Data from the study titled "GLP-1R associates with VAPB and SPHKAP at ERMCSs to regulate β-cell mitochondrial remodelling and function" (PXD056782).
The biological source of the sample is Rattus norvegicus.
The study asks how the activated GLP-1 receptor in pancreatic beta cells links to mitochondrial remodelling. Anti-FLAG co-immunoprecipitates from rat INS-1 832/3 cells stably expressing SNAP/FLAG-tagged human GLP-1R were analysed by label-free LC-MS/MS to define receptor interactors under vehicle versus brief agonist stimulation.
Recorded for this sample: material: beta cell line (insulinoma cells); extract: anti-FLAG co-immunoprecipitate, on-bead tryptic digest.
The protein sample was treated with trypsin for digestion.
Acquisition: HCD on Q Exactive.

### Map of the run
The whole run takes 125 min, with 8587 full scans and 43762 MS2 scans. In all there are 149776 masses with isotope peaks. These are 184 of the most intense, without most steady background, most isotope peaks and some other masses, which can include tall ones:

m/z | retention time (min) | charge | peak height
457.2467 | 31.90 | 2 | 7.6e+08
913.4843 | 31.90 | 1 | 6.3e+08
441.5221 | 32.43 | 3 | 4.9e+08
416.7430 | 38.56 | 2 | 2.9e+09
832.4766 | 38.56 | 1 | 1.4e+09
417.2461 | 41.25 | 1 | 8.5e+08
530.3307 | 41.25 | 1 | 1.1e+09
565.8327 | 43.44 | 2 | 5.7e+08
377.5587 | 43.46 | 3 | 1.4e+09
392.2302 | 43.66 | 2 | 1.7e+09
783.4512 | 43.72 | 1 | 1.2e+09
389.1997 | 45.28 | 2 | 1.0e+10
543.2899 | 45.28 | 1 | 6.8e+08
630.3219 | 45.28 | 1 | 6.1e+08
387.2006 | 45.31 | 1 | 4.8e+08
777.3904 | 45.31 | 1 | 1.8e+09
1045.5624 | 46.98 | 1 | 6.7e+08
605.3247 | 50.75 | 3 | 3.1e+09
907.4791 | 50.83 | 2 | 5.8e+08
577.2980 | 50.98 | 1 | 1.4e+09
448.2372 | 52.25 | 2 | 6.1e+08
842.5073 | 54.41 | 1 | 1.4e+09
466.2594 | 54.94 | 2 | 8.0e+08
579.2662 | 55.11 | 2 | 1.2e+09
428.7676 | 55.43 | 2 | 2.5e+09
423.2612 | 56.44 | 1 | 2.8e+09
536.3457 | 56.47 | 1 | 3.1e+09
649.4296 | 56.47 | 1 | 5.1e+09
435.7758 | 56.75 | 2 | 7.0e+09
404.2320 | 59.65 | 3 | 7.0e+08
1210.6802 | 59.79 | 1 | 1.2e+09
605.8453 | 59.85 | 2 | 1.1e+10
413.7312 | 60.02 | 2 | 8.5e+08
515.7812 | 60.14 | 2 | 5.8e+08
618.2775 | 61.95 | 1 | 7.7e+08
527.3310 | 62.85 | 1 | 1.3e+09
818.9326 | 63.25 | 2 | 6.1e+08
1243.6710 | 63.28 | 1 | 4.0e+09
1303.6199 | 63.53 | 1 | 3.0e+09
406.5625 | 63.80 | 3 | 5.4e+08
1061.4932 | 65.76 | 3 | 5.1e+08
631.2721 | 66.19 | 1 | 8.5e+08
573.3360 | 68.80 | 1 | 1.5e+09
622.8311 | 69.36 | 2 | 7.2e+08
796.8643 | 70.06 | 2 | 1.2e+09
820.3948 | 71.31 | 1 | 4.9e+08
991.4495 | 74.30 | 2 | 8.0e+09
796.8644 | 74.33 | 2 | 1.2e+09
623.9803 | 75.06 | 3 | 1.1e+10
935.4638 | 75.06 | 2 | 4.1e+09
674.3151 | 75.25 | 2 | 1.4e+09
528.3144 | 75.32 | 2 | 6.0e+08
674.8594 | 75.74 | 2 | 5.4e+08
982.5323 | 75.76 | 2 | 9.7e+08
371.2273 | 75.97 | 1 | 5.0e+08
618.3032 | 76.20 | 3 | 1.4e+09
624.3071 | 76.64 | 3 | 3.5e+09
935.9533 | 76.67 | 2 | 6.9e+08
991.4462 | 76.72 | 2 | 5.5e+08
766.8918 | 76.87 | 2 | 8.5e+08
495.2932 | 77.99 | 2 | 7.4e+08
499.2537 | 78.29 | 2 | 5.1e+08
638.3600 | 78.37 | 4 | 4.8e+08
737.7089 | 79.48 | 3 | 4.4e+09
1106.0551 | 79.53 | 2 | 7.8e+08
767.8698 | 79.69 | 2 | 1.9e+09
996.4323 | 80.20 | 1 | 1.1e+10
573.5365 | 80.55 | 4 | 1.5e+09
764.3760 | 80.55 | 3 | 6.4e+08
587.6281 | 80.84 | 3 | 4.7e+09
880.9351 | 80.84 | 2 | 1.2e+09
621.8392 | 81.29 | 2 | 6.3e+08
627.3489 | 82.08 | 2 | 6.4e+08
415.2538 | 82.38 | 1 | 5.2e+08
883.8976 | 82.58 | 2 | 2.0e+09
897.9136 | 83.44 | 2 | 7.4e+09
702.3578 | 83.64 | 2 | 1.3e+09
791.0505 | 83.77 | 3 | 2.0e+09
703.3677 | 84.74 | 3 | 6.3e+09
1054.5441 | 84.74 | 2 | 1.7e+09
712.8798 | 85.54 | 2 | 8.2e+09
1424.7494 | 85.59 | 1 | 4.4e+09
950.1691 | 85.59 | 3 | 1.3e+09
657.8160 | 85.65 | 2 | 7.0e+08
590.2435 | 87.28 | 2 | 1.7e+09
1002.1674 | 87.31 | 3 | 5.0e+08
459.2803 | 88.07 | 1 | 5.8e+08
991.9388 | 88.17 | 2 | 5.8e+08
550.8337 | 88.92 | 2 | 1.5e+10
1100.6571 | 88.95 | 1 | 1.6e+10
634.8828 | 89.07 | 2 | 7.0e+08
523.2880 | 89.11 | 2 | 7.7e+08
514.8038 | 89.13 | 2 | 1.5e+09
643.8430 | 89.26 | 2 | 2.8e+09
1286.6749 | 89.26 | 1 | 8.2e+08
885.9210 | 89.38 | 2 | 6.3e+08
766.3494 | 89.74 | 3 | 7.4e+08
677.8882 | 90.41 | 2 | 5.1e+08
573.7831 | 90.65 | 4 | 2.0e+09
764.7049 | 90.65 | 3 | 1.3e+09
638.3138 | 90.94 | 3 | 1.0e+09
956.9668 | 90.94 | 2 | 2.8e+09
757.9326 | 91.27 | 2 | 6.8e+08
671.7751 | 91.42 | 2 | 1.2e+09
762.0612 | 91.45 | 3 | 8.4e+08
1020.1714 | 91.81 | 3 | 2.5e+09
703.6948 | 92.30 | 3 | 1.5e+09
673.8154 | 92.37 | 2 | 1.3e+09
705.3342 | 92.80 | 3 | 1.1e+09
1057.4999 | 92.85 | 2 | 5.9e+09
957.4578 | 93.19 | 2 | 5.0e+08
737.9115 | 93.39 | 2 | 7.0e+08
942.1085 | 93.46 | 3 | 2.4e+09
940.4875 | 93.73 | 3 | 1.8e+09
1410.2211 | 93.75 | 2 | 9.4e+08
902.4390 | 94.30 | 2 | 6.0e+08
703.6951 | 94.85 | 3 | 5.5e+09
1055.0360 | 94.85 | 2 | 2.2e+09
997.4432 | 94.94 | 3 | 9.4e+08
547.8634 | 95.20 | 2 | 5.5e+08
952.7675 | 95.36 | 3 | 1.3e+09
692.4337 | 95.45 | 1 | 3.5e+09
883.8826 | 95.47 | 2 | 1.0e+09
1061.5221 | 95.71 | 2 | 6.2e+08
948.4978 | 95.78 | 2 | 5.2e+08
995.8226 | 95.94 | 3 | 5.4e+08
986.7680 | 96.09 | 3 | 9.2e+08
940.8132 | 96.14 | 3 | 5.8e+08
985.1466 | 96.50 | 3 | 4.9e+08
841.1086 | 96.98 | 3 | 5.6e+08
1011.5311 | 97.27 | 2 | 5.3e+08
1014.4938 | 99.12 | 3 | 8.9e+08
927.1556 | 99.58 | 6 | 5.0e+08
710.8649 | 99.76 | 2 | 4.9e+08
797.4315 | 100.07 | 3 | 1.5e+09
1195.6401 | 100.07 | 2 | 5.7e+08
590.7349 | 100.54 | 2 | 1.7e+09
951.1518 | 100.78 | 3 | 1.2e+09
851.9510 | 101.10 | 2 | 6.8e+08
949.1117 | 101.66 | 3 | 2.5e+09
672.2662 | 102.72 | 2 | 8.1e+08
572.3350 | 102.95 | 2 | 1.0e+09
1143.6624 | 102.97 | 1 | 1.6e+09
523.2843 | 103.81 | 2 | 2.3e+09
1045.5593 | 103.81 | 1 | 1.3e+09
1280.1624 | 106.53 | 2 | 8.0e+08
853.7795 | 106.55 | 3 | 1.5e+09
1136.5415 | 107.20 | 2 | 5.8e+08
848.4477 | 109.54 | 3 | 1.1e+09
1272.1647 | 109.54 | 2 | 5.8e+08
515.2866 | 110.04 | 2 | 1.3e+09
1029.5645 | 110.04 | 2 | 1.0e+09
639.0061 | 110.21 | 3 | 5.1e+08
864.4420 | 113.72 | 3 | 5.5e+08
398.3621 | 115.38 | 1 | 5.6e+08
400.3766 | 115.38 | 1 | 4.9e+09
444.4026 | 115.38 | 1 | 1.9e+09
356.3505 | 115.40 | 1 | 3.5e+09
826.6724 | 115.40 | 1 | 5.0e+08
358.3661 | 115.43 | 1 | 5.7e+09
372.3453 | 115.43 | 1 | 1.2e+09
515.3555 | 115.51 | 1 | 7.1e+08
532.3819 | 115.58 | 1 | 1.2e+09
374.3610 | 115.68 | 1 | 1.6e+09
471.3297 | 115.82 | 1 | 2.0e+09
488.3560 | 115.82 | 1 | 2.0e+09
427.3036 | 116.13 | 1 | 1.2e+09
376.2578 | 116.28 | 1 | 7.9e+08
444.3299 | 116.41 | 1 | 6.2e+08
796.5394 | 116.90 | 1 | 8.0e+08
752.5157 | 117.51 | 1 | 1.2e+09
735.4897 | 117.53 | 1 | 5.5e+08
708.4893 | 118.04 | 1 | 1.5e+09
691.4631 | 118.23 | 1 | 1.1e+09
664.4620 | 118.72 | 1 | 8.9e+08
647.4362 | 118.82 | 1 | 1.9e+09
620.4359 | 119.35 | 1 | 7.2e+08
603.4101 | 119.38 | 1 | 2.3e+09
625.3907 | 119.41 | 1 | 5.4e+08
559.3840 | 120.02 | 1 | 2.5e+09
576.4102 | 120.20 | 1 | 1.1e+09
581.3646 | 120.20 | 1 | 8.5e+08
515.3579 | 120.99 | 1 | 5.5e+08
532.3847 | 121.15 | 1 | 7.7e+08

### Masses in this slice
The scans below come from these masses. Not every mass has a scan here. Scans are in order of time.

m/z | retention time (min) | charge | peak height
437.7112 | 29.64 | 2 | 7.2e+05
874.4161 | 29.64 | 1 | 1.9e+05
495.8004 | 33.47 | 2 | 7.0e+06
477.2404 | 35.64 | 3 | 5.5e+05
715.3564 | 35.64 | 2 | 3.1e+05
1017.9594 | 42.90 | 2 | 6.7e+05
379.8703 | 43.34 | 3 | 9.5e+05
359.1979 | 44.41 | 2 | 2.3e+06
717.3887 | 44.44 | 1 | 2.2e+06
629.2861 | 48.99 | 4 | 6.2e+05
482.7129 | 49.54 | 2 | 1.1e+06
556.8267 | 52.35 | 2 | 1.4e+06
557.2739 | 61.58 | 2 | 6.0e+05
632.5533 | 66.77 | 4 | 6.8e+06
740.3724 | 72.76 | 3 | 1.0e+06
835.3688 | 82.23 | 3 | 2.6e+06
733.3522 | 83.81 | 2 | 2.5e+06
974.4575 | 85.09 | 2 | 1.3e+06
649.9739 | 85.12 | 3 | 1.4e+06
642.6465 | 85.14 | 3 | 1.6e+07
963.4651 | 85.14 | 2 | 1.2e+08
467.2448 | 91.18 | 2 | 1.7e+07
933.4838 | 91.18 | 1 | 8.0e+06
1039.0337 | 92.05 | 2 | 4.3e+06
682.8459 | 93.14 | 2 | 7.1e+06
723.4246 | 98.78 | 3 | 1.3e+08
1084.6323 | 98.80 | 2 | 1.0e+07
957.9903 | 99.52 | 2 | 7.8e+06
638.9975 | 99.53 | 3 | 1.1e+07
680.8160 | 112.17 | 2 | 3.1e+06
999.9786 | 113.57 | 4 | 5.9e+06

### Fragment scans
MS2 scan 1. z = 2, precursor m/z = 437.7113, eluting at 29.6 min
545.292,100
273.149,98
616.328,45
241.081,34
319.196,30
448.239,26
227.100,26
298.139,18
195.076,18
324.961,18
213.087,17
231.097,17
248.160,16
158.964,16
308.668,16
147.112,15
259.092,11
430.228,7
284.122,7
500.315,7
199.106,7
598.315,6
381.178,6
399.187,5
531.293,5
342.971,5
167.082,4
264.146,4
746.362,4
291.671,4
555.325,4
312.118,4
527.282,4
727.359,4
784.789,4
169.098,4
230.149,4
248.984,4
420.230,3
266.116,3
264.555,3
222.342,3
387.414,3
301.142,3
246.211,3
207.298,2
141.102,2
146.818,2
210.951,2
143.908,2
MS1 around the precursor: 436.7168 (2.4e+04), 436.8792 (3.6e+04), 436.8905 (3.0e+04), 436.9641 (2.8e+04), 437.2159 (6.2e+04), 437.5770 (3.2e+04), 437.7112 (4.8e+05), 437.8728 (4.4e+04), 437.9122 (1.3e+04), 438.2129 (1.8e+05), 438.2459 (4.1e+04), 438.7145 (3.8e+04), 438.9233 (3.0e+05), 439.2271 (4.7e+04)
Ranked matches:
  EEAPEATK (0.99)
Marked peaks:
* 147.112 = y1
* 248.160 = y2
* 319.196 = y3
* 448.239 = y4
* 545.292 = y5
* 273.149 = y5(2+)
* 616.328 = y6
* 308.668 = y6(2+)
* 259.092 = b2
* 230.149 = y2-18
* 430.228 = y4-18
* 527.282 = y5-18
* 264.146 = y5-18(2+)
* 598.315 = y6-18
* 727.359 = y7-18
* 241.081 = b2-18
* 312.118 = b3-18
* 231.097 = a2
* 141.102 = int AP-28
* 169.098 = int AP
* 199.106 = int PE-28
* 227.100 = int PE
* 298.139 = int EAP
* 399.187 = int PEAT

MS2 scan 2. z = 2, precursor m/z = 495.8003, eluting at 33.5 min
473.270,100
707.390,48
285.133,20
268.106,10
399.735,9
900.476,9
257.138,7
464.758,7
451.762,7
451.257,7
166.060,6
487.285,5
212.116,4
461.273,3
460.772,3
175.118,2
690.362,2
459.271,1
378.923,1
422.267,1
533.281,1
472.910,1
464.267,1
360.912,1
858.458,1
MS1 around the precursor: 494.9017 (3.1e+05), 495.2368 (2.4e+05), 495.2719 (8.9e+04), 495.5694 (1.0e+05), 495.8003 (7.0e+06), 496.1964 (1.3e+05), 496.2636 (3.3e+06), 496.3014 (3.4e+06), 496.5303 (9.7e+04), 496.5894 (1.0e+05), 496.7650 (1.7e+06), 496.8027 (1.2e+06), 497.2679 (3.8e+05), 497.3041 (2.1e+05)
Ranked matches: not identified

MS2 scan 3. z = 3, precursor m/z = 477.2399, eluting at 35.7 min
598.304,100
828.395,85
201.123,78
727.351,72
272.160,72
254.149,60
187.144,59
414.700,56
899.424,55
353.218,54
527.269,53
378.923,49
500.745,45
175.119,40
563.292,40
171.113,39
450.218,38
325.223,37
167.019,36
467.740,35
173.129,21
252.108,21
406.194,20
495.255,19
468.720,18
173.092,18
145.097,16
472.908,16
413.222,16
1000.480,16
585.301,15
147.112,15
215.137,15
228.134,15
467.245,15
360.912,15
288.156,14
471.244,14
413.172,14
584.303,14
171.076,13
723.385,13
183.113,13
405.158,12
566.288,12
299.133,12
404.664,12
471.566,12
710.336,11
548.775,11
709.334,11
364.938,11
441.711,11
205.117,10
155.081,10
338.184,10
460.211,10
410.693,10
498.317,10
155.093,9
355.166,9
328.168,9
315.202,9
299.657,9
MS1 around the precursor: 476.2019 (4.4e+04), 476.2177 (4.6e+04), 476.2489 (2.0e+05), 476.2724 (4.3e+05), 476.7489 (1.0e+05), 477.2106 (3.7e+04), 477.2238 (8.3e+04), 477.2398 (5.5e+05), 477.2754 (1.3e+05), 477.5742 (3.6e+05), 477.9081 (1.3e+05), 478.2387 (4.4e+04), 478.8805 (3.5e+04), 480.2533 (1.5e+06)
Ranked matches:
  QSTLTATEANHTR (0.99)
Marked peaks:
* 175.119 = y1
* 413.222 = y3
* 527.269 = y4
* 598.304 = y5
* 299.657 = y5(2+)
* 727.351 = y6
* 828.395 = y7
* 414.700 = y7(2+)
* 899.424 = y8
* 450.218 = y8(2+)
* 1000.480 = y9
* 500.745 = y9(2+)
* 709.334 = y6-18
* 355.166 = y6-18(2+)
* 406.194 = y7-17(2+)
* 441.711 = y8-17(2+)
* 548.775 = y10-17(2+)
* 299.133 = b3-18
* 584.303 = b6-18
* 471.244 = precursor-18(3+)
* 471.566 = precursor-17(3+)
* 145.097 = int TA-28
* 155.081 = int TA-18
* 173.092 = int TA
* 187.144 = int TL-28
* 215.137 = int TL
* 252.108 = int NH

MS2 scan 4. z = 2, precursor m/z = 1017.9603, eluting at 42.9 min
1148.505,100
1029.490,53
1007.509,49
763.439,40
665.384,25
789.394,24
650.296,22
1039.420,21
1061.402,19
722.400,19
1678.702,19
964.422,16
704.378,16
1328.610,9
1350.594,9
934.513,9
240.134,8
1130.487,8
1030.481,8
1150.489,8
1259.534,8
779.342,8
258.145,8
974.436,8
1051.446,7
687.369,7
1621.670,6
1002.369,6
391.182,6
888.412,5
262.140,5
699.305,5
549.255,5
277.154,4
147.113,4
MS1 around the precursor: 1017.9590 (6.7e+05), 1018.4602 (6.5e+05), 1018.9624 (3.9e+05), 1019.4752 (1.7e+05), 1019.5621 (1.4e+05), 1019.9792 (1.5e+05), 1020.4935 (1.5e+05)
Ranked matches:
  VASVGSEEQPSGGAETGTEDK (0.99)
Marked peaks:
* 147.113 = y1
* 262.140 = y2
* 391.182 = y3
* 549.255 = y5
* 650.296 = y6
* 779.342 = y7
* 964.422 = y10
* 1051.446 = y11
* 1148.505 = y12
* 1621.670 = y16
* 1678.702 = y17
* 258.145 = b3
* 1130.487 = y12-18
* 1259.534 = y13-17
* 240.134 = b3-18

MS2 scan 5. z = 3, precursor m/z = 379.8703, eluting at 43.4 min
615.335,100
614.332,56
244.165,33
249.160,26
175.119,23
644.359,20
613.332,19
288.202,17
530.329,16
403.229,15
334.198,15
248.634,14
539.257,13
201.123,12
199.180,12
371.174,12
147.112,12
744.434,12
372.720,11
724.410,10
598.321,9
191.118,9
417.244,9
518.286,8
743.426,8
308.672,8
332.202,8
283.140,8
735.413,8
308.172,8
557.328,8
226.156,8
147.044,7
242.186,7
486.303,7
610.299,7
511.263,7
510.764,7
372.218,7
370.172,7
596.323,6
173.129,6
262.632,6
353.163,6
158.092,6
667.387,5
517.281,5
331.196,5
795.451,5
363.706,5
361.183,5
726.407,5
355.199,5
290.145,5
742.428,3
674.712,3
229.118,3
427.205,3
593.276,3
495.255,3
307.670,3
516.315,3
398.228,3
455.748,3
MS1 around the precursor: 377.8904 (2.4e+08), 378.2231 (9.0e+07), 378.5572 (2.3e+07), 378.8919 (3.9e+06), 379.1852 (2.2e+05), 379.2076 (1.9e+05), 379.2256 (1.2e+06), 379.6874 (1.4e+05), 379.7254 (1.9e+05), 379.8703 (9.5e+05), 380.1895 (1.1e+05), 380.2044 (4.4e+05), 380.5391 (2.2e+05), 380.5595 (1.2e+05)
Ranked matches:
  VENAGHLEIR (0.99)
Marked peaks:
* 175.119 = y1
* 288.202 = y2
* 417.244 = y3
* 530.329 = y4
* 667.387 = y5
* 334.198 = y5(2+)
* 724.410 = y6
* 795.451 = y7
* 398.228 = y7(2+)
* 229.118 = b2
* 361.183 = b7(2+)
* 158.092 = y1-17
* 510.764 = y9-18(2+)
* 511.263 = y9-17(2+)
* 201.123 = a2
* 308.172 = int GHL

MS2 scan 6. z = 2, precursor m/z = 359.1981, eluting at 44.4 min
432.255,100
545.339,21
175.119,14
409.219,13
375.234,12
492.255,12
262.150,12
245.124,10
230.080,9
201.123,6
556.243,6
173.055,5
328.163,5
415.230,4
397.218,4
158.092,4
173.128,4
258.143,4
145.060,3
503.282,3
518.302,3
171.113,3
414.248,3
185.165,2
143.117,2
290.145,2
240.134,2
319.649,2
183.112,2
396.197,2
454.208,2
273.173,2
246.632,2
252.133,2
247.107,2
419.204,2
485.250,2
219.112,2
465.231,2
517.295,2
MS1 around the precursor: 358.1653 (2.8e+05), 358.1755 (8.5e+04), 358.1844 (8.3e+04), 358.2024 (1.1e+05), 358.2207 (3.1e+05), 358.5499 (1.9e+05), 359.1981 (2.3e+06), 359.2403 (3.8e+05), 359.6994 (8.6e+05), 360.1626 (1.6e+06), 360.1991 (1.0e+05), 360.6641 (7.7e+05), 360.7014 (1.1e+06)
Ranked matches:
  GDIGLSR (0.98)
Marked peaks:
* 175.119 = y1
* 262.150 = y2
* 375.234 = y3
* 432.255 = y4
* 545.339 = y5
* 273.173 = y5(2+)
* 173.055 = b2
* 158.092 = y1-17
* 245.124 = y2-17
* 414.248 = y4-18
* 415.230 = y4-17
* 145.060 = a2
* 258.143 = a3
* 143.117 = int IG-28
* 171.113 = int IG
* 173.128 = int LS-28
* 183.112 = int LS-18
* 201.123 = int LS

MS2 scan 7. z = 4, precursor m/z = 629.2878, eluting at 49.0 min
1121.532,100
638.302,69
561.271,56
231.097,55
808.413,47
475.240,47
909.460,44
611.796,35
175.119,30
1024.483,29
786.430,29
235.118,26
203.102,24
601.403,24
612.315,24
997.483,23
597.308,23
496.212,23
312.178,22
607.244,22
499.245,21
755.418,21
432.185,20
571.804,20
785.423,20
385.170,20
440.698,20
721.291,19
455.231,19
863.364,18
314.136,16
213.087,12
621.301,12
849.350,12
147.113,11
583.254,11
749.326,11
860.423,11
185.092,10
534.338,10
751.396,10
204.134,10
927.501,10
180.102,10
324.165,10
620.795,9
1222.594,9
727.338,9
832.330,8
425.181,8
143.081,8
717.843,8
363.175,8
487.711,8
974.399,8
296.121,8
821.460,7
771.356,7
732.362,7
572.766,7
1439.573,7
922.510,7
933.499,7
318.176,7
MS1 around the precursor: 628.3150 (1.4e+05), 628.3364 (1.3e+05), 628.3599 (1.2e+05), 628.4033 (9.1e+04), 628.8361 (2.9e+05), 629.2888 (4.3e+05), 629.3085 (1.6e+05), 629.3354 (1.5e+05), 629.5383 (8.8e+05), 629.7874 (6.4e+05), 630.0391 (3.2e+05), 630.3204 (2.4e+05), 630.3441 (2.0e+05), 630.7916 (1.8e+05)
Ranked matches:
  AAPHQEDNQATETPDTGLYYHR (0.99)
Marked peaks:
* 175.119 = y1
* 312.178 = y2
* 475.240 = y3
* 638.302 = y4
* 751.396 = y5
* 808.413 = y6
* 909.460 = y7
* 455.231 = y7(2+)
* 1024.483 = y8
* 1121.532 = y9
* 561.271 = y9(2+)
* 1222.594 = y10
* 611.796 = y10(2+)
* 143.081 = b2
* 749.326 = b7
* 863.364 = b8
* 432.185 = b8(2+)
* 496.212 = b9(2+)
* 717.843 = y12-18(2+)
* 974.399 = b9-17
* 185.092 = int PD-28
* 203.102 = int TE-28
* 213.087 = int PD
* 231.097 = int TE
* 235.118 = int PH
* 296.121 = int TPD-18
* 314.136 = int TPD
* 363.175 = int PHQ
* 607.244 = int PHQED
* 721.291 = int PHQEDN

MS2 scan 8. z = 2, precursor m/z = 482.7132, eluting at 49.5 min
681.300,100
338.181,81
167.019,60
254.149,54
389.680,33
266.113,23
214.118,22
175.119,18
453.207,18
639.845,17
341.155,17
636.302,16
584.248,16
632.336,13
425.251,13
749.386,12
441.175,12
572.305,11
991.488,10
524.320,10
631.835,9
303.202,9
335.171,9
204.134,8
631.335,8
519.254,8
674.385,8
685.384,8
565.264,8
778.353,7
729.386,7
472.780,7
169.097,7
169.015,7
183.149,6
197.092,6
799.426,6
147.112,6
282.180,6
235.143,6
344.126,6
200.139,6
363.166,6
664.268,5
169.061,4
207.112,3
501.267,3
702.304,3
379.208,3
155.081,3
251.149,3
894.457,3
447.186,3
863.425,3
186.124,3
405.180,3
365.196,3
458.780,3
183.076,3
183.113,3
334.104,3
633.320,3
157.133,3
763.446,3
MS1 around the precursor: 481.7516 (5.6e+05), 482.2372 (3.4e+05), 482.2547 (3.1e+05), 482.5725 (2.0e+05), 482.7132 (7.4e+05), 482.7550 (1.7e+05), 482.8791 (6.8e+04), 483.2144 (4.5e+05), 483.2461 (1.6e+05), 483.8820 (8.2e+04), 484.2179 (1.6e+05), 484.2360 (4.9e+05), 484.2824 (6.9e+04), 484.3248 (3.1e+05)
Ranked matches:
  EGPPMDYR (0.99)
Marked peaks:
* 175.119 = y1
* 338.181 = y2
* 453.207 = y3
* 584.248 = y4
* 681.300 = y5
* 341.155 = y5(2+)
* 778.353 = y6
* 389.680 = y6(2+)
* 664.268 = y5-17
* 169.061 = b2-18
* 266.113 = b3-18
* 363.166 = b4-18
* 155.081 = int GP
* 344.126 = int PMD

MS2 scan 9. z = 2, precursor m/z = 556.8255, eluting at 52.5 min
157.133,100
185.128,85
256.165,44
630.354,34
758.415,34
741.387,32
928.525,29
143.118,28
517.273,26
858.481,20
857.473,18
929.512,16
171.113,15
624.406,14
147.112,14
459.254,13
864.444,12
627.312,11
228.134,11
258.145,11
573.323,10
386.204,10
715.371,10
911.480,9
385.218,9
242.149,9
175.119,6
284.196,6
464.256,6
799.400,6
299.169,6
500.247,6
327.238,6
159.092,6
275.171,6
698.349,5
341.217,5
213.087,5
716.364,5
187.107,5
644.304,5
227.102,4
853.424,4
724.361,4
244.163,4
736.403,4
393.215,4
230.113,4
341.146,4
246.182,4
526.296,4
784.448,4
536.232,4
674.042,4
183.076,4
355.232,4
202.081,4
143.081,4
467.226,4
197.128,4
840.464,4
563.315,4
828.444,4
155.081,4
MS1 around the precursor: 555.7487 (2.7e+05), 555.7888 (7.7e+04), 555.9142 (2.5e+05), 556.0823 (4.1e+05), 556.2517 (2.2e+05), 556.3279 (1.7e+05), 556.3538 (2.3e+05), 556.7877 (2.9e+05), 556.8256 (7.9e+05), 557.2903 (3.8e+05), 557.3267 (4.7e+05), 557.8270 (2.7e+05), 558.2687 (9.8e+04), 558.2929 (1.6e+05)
Ranked matches:
  ALAVQLNQQK (0.99)
Marked peaks:
* 147.112 = y1
* 275.171 = y2
* 517.273 = y4
* 630.354 = y5
* 758.415 = y6
* 857.473 = y7
* 928.525 = y8
* 185.128 = b2
* 256.165 = b3
* 355.232 = b4
* 258.145 = y2-17
* 385.218 = y3-18
* 386.204 = y3-17
* 500.247 = y4-17
* 741.387 = y6-17
* 840.464 = y7-17
* 911.480 = y8-17
* 157.133 = a2
* 327.238 = a4
* 143.118 = int AV-28
* 171.113 = int AV
* 228.134 = int VQ
* 242.149 = int QL
* 284.196 = int LAV
* 299.169 = int AVQ
* 341.217 = int VQL

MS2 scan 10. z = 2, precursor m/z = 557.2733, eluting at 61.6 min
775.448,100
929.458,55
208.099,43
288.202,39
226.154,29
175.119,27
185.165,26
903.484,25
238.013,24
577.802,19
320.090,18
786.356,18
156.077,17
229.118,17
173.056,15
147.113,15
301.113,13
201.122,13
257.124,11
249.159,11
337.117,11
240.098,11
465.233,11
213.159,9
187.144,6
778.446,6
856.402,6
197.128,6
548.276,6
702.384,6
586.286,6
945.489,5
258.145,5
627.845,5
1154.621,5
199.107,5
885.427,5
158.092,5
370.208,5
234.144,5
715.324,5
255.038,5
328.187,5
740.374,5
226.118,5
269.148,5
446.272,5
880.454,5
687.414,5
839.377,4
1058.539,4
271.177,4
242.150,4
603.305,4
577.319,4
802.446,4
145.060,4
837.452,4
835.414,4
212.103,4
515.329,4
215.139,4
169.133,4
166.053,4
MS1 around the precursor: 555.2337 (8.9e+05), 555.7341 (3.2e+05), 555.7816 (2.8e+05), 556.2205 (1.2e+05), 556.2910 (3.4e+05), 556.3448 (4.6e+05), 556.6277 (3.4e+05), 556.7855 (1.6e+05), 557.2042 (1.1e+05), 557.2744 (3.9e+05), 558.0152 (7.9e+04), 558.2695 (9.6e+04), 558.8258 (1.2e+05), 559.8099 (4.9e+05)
Ranked matches:
  LDVAESELTH (0.90)
Marked peaks:
* 156.077 = y1
* 257.124 = y2
* 370.208 = y3
* 586.286 = y5
* 715.324 = y6
* 786.356 = y7
* 885.427 = y8
* 229.118 = b2
* 328.187 = b3
* 201.122 = a2

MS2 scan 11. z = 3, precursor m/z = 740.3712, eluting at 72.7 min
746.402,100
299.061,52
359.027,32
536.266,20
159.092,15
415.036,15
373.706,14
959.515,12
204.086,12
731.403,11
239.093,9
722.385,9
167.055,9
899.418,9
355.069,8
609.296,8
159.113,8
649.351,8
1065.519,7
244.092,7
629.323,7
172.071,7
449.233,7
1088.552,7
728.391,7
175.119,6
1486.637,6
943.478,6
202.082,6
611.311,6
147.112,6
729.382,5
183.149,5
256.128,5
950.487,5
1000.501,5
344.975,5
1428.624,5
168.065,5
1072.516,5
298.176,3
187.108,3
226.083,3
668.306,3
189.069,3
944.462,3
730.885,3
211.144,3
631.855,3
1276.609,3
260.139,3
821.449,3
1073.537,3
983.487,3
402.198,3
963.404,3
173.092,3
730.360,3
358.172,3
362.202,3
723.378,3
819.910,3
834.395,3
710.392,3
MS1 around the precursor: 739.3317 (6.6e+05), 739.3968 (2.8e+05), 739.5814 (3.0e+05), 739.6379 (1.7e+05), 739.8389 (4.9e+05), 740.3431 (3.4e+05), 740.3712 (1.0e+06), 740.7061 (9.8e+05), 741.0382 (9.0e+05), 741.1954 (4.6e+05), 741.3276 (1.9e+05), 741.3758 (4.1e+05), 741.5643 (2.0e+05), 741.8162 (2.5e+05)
Ranked matches:
  ATTGAQVSNLGMENVPLSSTNK (0.99)
Marked peaks:
* 147.112 = y1
* 362.202 = y3
* 449.233 = y4
* 536.266 = y5
* 649.351 = y6
* 746.402 = y7
* 373.706 = y7(2+)
* 959.515 = y9
* 1088.552 = y10
* 1276.609 = y12
* 173.092 = b2
* 402.198 = b5
* 629.323 = b7
* 943.478 = b10
* 1000.501 = b11
* 728.391 = y7-18
* 729.382 = y7-17
* 1065.519 = y21-18(2+)
* 256.128 = b3-18
* 611.311 = b7-18
* 983.487 = b11-17
* 159.113 = int VS-28
* 183.149 = int PL-28
* 187.108 = int VS
* 189.069 = int GM
* 202.082 = int SN
* 211.144 = int PL
* 226.083 = int EN-18
* 244.092 = int EN
* 298.176 = int PLS
* 358.172 = int TGAQ

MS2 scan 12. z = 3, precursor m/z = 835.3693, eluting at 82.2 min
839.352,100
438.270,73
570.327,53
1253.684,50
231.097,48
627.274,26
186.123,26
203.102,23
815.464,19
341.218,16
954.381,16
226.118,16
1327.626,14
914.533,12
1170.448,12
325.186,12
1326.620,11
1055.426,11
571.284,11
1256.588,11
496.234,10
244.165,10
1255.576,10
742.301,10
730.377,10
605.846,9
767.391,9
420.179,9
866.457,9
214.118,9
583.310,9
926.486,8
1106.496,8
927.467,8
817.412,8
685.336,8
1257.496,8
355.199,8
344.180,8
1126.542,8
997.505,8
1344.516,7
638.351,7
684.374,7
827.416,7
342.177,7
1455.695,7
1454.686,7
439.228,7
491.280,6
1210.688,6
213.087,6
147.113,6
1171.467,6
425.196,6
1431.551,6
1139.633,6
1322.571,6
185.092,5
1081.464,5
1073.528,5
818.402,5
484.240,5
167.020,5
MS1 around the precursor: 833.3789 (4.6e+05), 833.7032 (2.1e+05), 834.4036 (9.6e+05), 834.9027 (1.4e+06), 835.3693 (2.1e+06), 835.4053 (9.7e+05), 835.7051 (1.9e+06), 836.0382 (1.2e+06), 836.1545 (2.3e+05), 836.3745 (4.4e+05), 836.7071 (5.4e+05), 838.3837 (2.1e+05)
Ranked matches:
  TELPEKEVFSSSDTDPDMAFCR (0.99)
Marked peaks:
* 425.196 = y3
* 496.234 = y4
* 627.274 = y5
* 742.301 = y6
* 839.352 = y7
* 420.179 = y7(2+)
* 954.381 = y8
* 1055.426 = y9
* 1170.448 = y10
* 1257.496 = y11
* 1344.516 = y12
* 1431.551 = y13
* 231.097 = b2
* 344.180 = b3
* 827.416 = b7
* 926.486 = b8
* 213.087 = b2-18
* 203.102 = a2
* 355.199 = int PEK
* 484.240 = int PEKE
* 583.310 = int PEKEV
* 730.377 = int PEKEVF
Likely co-fragmented peptide: NVQAEEMVEFSSGLK (2+), giving y1 147.113, b2 214.118, b3 342.177, y5 491.280, y6 638.351, y7 767.391, y8 866.457, y9 997.505, y10 1126.542, y12 1326.620, y13 1454.686

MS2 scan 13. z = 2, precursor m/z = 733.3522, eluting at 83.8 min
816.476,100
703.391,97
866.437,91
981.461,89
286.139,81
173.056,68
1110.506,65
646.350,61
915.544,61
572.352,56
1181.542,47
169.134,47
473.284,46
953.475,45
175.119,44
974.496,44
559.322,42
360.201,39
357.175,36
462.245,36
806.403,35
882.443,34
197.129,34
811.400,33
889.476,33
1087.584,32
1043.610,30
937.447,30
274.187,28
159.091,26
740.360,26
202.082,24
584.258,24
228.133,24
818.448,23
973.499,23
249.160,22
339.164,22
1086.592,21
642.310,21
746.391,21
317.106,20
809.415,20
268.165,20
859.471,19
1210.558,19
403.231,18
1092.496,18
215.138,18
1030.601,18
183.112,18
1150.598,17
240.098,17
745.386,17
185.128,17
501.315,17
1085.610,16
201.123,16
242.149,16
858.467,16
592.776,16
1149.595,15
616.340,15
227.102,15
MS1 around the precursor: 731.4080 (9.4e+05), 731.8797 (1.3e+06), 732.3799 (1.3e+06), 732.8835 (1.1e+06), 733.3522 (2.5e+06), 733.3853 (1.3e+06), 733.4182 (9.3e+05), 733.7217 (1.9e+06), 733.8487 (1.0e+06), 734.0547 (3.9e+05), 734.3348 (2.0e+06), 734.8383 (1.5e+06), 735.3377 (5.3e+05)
Ranked matches:
  SNDPVAAAFADM[+15.9949]LK (0.90)
Marked peaks:
* 740.360 = y6
* 811.400 = y7
* 882.443 = y8
* 953.475 = y9
* 1149.595 = y11
* 202.082 = b2
* 317.106 = b3
* 584.258 = b6
* 889.476 = y9-64
* 1150.598 = y11 M+1

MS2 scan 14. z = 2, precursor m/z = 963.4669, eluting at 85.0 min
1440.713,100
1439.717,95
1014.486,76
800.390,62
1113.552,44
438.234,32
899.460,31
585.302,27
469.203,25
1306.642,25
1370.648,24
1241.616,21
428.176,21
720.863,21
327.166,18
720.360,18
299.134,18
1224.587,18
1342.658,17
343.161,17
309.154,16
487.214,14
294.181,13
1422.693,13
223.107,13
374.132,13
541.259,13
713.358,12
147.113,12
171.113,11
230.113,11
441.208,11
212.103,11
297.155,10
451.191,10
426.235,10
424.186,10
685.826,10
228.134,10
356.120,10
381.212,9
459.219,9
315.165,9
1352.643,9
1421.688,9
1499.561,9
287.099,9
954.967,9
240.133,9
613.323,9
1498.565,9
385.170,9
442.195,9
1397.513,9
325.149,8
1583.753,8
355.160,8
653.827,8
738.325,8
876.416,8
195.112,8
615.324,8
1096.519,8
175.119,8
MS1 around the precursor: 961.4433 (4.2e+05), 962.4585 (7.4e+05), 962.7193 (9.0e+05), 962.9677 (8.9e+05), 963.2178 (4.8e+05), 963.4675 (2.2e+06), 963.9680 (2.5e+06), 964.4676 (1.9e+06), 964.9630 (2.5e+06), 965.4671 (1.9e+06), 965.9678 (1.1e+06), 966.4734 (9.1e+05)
Ranked matches:
  LGGDGSPTQVDVSQFGSFK (0.99)
Marked peaks:
* 147.113 = y1
* 294.181 = y2
* 381.212 = y3
* 438.234 = y4
* 585.302 = y5
* 713.358 = y6
* 800.390 = y7
* 899.460 = y8
* 1014.486 = y9
* 1113.552 = y10
* 1241.616 = y11
* 1342.658 = y12
* 1439.717 = y13
* 720.360 = y13(2+)
* 1583.753 = y15
* 171.113 = b2
* 228.134 = b3
* 343.161 = b4
* 487.214 = b6
* 1096.519 = y10-17
* 1224.587 = y11-17
* 1422.693 = y13-17
* 325.149 = b4-18
* 469.203 = b6-18
* 315.165 = a4
* 459.219 = a6
* 212.103 = int TQ-18
* 230.113 = int TQ
* 287.099 = int GGDG
* 309.154 = int PTQ-18
* 327.166 = int PTQ
* 426.235 = int PTQV
* 541.259 = int PTQVD
* 720.863 = y13(2+) M+1
* 1440.713 = y13 M+1

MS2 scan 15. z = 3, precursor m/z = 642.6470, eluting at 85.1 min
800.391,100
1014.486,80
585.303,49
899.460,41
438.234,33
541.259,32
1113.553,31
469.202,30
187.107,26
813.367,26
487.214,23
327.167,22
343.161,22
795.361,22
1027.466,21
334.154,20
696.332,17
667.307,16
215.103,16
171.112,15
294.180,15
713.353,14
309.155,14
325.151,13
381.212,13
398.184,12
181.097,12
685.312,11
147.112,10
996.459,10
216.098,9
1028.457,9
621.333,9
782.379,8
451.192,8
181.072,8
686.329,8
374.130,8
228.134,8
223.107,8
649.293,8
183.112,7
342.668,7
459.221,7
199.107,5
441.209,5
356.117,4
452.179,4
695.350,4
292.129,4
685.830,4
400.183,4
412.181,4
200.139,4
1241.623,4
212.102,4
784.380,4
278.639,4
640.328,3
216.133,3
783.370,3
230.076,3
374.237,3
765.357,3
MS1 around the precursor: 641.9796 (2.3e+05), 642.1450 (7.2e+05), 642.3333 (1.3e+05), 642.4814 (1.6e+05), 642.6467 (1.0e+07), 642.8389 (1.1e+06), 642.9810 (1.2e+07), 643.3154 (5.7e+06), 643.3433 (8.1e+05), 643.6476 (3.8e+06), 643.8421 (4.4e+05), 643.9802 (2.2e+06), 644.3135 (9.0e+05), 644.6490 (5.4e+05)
Same neutral mass as scan 14, in a different charge state and at about the same time. Shared peaks include that scan's y4, y5, y6, y7, y8, y9, y10 and y11.
Ranked matches:
  LGGDGSPTQVDVSQFGSFK (0.99)
Marked peaks:
* 147.112 = y1
* 294.180 = y2
* 381.212 = y3
* 438.234 = y4
* 585.303 = y5
* 713.353 = y6
* 800.391 = y7
* 899.460 = y8
* 1014.486 = y9
* 1113.553 = y10
* 1241.623 = y11
* 171.112 = b2
* 228.134 = b3
* 343.161 = b4
* 400.183 = b5
* 487.214 = b6
* 685.312 = b8
* 813.367 = b9
* 1027.466 = b11
* 695.350 = y6-18
* 696.332 = y6-17
* 782.379 = y7-18
* 783.370 = y7-17
* 325.151 = b4-18
* 469.202 = b6-18
* 667.307 = b8-18
* 795.361 = b9-18
* 200.139 = a3
* 459.221 = a6
* 181.097 = int PT-18
* 187.107 = int VS
* 199.107 = int PT
* 215.103 = int VD
* 216.098 = int SQ
* 230.076 = int GGD
* 292.129 = int FGS
* 309.155 = int PTQ-18
* 327.167 = int PTQ
* 541.259 = int PTQVD
* 640.328 = int PTQVDV

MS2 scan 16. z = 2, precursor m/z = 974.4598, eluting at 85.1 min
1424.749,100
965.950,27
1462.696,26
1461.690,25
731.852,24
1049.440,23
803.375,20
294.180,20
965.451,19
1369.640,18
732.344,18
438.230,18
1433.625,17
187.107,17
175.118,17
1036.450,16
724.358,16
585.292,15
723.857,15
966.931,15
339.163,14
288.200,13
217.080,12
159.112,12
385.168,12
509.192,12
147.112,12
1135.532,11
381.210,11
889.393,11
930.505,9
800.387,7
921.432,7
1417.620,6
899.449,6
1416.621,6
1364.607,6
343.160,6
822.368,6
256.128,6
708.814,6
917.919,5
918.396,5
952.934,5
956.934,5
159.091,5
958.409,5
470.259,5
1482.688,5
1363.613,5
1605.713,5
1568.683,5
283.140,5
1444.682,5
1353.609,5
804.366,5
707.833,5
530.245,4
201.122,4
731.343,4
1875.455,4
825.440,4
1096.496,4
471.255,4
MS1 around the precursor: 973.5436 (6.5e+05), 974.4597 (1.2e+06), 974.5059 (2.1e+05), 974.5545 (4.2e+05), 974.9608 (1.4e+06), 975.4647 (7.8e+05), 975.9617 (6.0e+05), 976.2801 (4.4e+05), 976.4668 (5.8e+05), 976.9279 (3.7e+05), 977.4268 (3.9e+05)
Relative to scan 14, this peptide measures about 21.99 Da heavier. Recurring here: that scan's b4, y1, y2, y3, y4, y5, y7 and y8. Moved by the same mass, divided by the ion's charge: scan 14's y9 to 1036.450, y10 to 1135.532, y13 to 1461.690, y13(2+) to 731.343, y15 to 1605.713.
Ranked matches:
  LGGDGSPTQVDVSQFGSFK + a sodium ion in place of a proton (+21.982 Da) (site open) (0.90)
Marked peaks:
* 147.112 = y1
* 294.180 = y2
* 381.210 = y3
* 438.230 = y4
* 585.292 = y5
* 800.387 = y7
* 899.449 = y8
* 1036.450 = y9
* 1135.532 = y10
* 1461.690 = y13
* 731.343 = y13(2+)
* 1605.713 = y15
* 803.375 = y15(2+)
* 889.393 = y17(2+)
* 917.919 = y18(2+)
* 343.160 = b4
* 1049.440 = b11
* 1363.613 = b14
* 1444.682 = y13-17
* 965.451 = precursor-18(2+)
* 965.950 = precursor-17(2+)
* 1364.607 = b14 M+1
* 1462.696 = y13 M+1

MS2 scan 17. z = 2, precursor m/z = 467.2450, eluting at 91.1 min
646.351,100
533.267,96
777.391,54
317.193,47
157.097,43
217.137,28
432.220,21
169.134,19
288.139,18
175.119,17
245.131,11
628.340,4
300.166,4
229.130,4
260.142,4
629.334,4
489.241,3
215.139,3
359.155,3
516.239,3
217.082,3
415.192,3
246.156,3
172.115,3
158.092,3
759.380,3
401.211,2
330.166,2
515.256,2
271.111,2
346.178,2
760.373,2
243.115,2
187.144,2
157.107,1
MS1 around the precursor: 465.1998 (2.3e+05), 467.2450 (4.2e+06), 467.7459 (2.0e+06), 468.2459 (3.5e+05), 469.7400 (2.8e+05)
Ranked matches:
  [+43.0058]-LMITDAAR (0.90)
Marked peaks:
* 175.119 = y1
* 246.156 = y2
* 317.193 = y3
* 432.220 = y4
* 533.267 = y5
* 646.351 = y6
* 777.391 = y7
* 157.097 = b1
* 288.139 = b2
* 157.107 = y1-18
* 158.092 = y1-17
* 229.130 = y2-17
* 300.166 = y3-17
* 415.192 = y4-17
* 515.256 = y5-18
* 516.239 = y5-17
* 628.340 = y6-18
* 260.142 = a2
* 187.144 = int IT-28
* 215.139 = int IT
* 217.082 = int TD
* 217.137 = int MI-28
* 245.131 = int MI
* 330.166 = int ITD
* 346.178 = int MIT
* 359.155 = int TDAA

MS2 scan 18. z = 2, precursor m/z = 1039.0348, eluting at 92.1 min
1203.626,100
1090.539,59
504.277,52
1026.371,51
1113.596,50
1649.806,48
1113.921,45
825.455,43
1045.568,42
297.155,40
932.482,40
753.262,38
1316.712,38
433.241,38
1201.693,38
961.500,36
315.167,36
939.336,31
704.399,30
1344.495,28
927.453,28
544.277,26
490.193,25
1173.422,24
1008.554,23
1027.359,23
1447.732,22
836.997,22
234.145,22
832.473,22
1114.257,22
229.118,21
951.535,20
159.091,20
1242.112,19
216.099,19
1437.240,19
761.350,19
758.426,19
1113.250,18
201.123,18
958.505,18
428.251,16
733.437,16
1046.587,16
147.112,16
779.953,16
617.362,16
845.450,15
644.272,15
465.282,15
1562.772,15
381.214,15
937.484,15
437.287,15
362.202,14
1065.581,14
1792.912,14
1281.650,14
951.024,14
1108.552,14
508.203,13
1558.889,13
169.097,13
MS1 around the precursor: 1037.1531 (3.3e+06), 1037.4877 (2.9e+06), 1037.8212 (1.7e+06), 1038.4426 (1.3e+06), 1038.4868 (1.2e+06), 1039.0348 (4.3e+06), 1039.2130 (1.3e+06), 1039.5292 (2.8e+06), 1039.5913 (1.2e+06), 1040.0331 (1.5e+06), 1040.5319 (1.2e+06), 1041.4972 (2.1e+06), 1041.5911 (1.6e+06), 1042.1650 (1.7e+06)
Ranked matches:
  VSQISDMILEEQSLAAQSK (0.90)
Marked peaks:
* 147.112 = y1
* 234.145 = y2
* 362.202 = y3
* 433.241 = y4
* 504.277 = y5
* 617.362 = y6
* 704.399 = y7
* 961.500 = y9
* 1090.539 = y10
* 1203.626 = y11
* 1316.712 = y12
* 1447.732 = y13
* 1562.772 = y14
* 1649.806 = y15
* 315.167 = b3
* 428.251 = b4
* 761.350 = b7
* 169.097 = b2-18
* 297.155 = b3-18

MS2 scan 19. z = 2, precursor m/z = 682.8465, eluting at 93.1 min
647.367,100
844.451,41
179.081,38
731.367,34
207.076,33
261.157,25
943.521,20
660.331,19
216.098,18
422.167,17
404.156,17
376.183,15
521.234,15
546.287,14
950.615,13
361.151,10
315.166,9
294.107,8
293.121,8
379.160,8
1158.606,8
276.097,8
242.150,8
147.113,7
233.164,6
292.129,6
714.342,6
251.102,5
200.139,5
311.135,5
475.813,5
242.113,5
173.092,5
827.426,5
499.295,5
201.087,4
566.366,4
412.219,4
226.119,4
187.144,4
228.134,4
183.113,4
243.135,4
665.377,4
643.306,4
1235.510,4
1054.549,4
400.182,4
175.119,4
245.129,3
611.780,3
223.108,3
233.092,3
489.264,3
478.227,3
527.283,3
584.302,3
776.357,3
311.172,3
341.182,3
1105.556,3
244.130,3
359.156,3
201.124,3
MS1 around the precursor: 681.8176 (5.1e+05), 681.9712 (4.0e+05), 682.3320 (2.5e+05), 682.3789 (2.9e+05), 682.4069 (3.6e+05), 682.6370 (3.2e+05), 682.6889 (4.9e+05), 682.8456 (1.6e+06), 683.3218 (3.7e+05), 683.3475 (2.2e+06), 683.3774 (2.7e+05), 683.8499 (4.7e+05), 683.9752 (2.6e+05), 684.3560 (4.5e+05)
Ranked matches:
  [+43.0058]-YSQVLANGLDNK (0.90)
Marked peaks:
* 147.113 = y1
* 261.157 = y2
* 376.183 = y3
* 489.264 = y4
* 546.287 = y5
* 660.331 = y6
* 731.367 = y7
* 844.451 = y8
* 943.521 = y9
* 1158.606 = y11
* 207.076 = b1
* 294.107 = b2
* 422.167 = b3
* 521.234 = b4
* 244.130 = y2-17
* 359.156 = y3-17
* 643.306 = y6-17
* 714.342 = y7-17
* 827.426 = y8-17
* 1054.549 = y10-17
* 527.283 = y10-18(2+)
* 276.097 = b2-18
* 404.156 = b3-18
* 179.081 = a1
* 200.139 = int QV-28
* 216.098 = int SQ
* 228.134 = int QV
* 315.166 = int SQV
* 400.182 = int NGLD

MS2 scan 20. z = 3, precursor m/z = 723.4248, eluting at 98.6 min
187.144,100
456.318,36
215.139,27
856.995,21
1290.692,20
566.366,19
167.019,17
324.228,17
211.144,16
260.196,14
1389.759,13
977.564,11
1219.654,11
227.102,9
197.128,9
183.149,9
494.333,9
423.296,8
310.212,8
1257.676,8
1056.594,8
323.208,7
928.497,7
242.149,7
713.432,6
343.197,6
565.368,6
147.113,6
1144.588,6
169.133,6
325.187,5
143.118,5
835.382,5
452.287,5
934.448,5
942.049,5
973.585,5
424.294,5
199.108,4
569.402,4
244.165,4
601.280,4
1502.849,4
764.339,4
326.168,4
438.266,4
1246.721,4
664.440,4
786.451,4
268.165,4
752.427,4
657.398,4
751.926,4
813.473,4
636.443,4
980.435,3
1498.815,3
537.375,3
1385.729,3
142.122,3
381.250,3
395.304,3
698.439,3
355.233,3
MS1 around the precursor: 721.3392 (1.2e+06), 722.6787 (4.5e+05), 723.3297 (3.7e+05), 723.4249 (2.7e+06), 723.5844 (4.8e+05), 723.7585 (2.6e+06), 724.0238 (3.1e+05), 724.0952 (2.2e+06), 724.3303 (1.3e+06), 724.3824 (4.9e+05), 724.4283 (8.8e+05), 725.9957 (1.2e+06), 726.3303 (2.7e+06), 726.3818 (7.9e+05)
Ranked matches:
  TLAGLPLLVAYKDDEIPVLK (0.99)
Marked peaks:
* 147.113 = y1
* 260.196 = y2
* 456.318 = y4
* 569.402 = y5
* 698.439 = y6
* 813.473 = y7
* 928.497 = y8
* 1056.594 = y9
* 1219.654 = y10
* 1290.692 = y11
* 1389.759 = y12
* 1502.849 = y13
* 751.926 = y13(2+)
* 856.995 = y15(2+)
* 942.049 = y17(2+)
* 977.564 = y18(2+)
* 215.139 = b2
* 343.197 = b4
* 197.128 = b2-18
* 268.165 = b3-18
* 325.187 = b4-18
* 438.266 = b5-18
* 187.144 = a2
* 183.149 = int LP-28
* 211.144 = int LP
* 242.149 = int LAG
* 310.212 = int IPV
* 324.228 = int LPL
* 355.233 = int LAGL
* 381.250 = int GLPL
* 423.296 = int PLLV
* 494.333 = int PLLVA
* 657.398 = int PLLVAY
* 752.427 = y13(2+) M+1

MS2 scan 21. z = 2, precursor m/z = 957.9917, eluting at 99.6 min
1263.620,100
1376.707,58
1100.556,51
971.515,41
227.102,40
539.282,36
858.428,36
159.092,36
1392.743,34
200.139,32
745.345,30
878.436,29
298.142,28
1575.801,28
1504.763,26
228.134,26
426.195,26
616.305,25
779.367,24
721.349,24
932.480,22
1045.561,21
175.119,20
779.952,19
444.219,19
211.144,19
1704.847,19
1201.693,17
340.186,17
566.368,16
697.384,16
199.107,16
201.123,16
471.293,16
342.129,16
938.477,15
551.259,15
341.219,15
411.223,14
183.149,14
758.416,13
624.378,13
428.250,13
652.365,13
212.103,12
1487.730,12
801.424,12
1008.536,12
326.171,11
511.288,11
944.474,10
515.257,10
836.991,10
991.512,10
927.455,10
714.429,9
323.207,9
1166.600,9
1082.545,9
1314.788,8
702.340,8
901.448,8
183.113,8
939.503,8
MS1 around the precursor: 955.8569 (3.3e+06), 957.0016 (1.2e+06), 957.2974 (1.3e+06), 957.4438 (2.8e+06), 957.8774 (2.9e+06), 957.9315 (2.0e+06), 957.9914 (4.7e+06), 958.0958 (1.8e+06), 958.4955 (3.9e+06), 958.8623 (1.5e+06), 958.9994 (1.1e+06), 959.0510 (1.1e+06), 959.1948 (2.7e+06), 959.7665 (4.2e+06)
Ranked matches:
  LPEAQLYELLETAGPDR (0.99)
Marked peaks:
* 175.119 = y1
* 444.219 = y4
* 515.257 = y5
* 616.305 = y6
* 745.345 = y7
* 858.428 = y8
* 971.515 = y9
* 1100.556 = y10
* 1263.620 = y11
* 1376.707 = y12
* 1504.763 = y13
* 1575.801 = y14
* 1704.847 = y15
* 901.448 = y16(2+)
* 211.144 = b2
* 340.186 = b3
* 411.223 = b4
* 539.282 = b5
* 652.365 = b6
* 944.474 = b8
* 1082.545 = y10-18
* 1487.730 = y13-17
* 183.149 = a2
* 511.288 = a5
* 199.107 = int PE-28
* 227.102 = int PE
* 298.142 = int PEA
* 426.195 = int PEAQ
* 702.340 = int PEAQLY
Likely co-fragmented peptide: NLISPDLGVVFLNVPENLKNPEPNIK (3+), giving b2 228.134, b3 341.219, b4 428.250, y4 471.293, y6 697.384, y12 1392.743

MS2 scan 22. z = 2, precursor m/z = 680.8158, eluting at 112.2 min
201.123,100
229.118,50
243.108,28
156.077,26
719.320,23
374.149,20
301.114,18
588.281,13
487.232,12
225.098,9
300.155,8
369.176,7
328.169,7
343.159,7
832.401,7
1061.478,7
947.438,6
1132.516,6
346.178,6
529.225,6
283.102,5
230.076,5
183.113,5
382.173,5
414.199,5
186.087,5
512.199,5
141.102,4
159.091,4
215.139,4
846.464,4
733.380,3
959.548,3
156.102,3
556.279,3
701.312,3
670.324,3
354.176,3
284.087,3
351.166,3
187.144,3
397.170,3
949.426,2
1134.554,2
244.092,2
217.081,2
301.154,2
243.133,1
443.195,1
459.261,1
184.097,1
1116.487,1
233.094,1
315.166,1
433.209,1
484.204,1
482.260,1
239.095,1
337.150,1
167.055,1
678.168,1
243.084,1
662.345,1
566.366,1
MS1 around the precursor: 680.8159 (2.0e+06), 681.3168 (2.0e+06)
Ranked matches:
  DLANDIMTLMSH (0.99)
Marked peaks:
* 156.077 = y1
* 243.108 = y2
* 374.149 = y3
* 487.232 = y4
* 588.281 = y5
* 719.320 = y6
* 832.401 = y7
* 947.438 = y8
* 1061.478 = y9
* 1132.516 = y10
* 229.118 = b2
* 300.155 = b3
* 414.199 = b4
* 529.225 = b5
* 225.098 = y2-18
* 701.312 = y6-18
* 397.170 = b4-17
* 512.199 = b5-17
* 201.123 = a2
* 186.087 = int AN
* 187.144 = int TL-28
* 215.139 = int TL
* 230.076 = int ND
* 233.094 = int MT
* 301.114 = int AND
* 328.169 = int IMT-18
* 343.159 = int NDI
* 346.178 = int IMT
* 433.209 = int TLMS
* 459.261 = int IMTL

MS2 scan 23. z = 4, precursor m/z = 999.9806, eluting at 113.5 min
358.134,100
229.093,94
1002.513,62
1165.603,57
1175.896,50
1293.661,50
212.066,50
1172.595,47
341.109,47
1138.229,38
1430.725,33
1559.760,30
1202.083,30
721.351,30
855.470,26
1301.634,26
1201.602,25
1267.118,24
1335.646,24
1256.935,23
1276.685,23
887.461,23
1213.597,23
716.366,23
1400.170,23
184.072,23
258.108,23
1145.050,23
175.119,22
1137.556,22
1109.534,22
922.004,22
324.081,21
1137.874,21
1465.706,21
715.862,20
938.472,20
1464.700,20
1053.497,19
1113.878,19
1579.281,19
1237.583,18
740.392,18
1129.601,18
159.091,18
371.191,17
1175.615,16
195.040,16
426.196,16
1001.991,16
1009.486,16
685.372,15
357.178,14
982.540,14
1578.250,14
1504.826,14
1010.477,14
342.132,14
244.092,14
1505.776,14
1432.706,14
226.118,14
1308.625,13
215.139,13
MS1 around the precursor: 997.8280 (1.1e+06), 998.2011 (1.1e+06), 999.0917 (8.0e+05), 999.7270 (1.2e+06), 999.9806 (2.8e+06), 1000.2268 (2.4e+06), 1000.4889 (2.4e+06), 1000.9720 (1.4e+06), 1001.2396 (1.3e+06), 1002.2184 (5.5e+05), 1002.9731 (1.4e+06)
Ranked matches:
  NNEIDAAIENIEHMLASENQTVEHQYFGLSYLFR selected as M+1 (0.98)
Marked peaks:
* 175.119 = y1
* 685.372 = y5
* 855.470 = y7
* 1165.603 = y9
* 1293.661 = y10
* 1430.725 = y11
* 715.862 = y11(2+)
* 1559.760 = y12
* 1109.534 = y18(2+)
* 1145.050 = y19(2+)
* 1201.602 = y20(2+)
* 1267.118 = y21(2+)
* 1335.646 = y22(2+)
* 1400.170 = y23(2+)
* 1009.486 = y25(3+)
* 1578.250 = y26(2+)
* 1113.878 = y28(3+)
* 1137.556 = y29(3+)
* 1175.896 = y30(3+)
* 1213.597 = y31(3+)
* 229.093 = b2
* 358.134 = b3
* 212.066 = b2-17
* 341.109 = b3-17
* 1308.625 = b12-18
* 244.092 = int NE
* 258.108 = int DAA
* 357.178 = int NEI
* 371.191 = int IDAA
* 716.366 = y11(2+) M+1

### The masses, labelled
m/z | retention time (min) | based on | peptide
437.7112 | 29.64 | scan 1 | EEAPEATK
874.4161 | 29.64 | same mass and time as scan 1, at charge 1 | EEAPEATK
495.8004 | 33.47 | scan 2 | not assigned
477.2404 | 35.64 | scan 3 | QSTLTATEANHTR
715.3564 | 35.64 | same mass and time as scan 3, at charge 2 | QSTLTATEANHTR
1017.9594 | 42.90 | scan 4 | VASVGSEEQPSGGAETGTEDK
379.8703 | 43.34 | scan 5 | VENAGHLEIR
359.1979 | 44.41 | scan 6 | GDIGLSR
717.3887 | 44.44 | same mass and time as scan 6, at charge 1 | GDIGLSR
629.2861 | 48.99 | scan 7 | AAPHQEDNQATETPDTGLYYHR
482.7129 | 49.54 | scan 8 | EGPPMDYR
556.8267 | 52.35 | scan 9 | ALAVQLNQQK
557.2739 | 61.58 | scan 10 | LDVAESELTH
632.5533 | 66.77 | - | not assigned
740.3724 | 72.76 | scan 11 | ATTGAQVSNLGMENVPLSSTNK
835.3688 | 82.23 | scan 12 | TELPEKEVFSSSDTDPDMAFCR
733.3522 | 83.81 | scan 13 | SNDPVAAAFADM[+15.9949]LK
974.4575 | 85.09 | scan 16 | LGGDGSPTQVDVSQFGSFK plus a sodium ion in place of a proton (+21.982 Da), site not determined
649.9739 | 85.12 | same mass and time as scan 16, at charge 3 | LGGDGSPTQVDVSQFGSFK with a sodium ion in place of a proton (+21.982 Da) (unlocalised)
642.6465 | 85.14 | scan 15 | LGGDGSPTQVDVSQFGSFK
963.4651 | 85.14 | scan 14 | LGGDGSPTQVDVSQFGSFK
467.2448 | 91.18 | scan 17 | [+43.0058]-LMITDAAR
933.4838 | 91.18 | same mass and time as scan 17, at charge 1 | [+43.0058]-LMITDAAR
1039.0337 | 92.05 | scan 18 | VSQISDMILEEQSLAAQSK
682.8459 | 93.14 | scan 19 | [+43.0058]-YSQVLANGLDNK
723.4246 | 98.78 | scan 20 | TLAGLPLLVAYKDDEIPVLK
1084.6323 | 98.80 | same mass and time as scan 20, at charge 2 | TLAGLPLLVAYKDDEIPVLK
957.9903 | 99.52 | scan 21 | LPEAQLYELLETAGPDR
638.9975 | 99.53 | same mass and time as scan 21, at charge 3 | LPEAQLYELLETAGPDR
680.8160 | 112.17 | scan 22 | DLANDIMTLMSH
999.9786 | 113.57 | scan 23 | NNEIDAAIENIEHMLASENQTVEHQYFGLSYLFR selected as M+1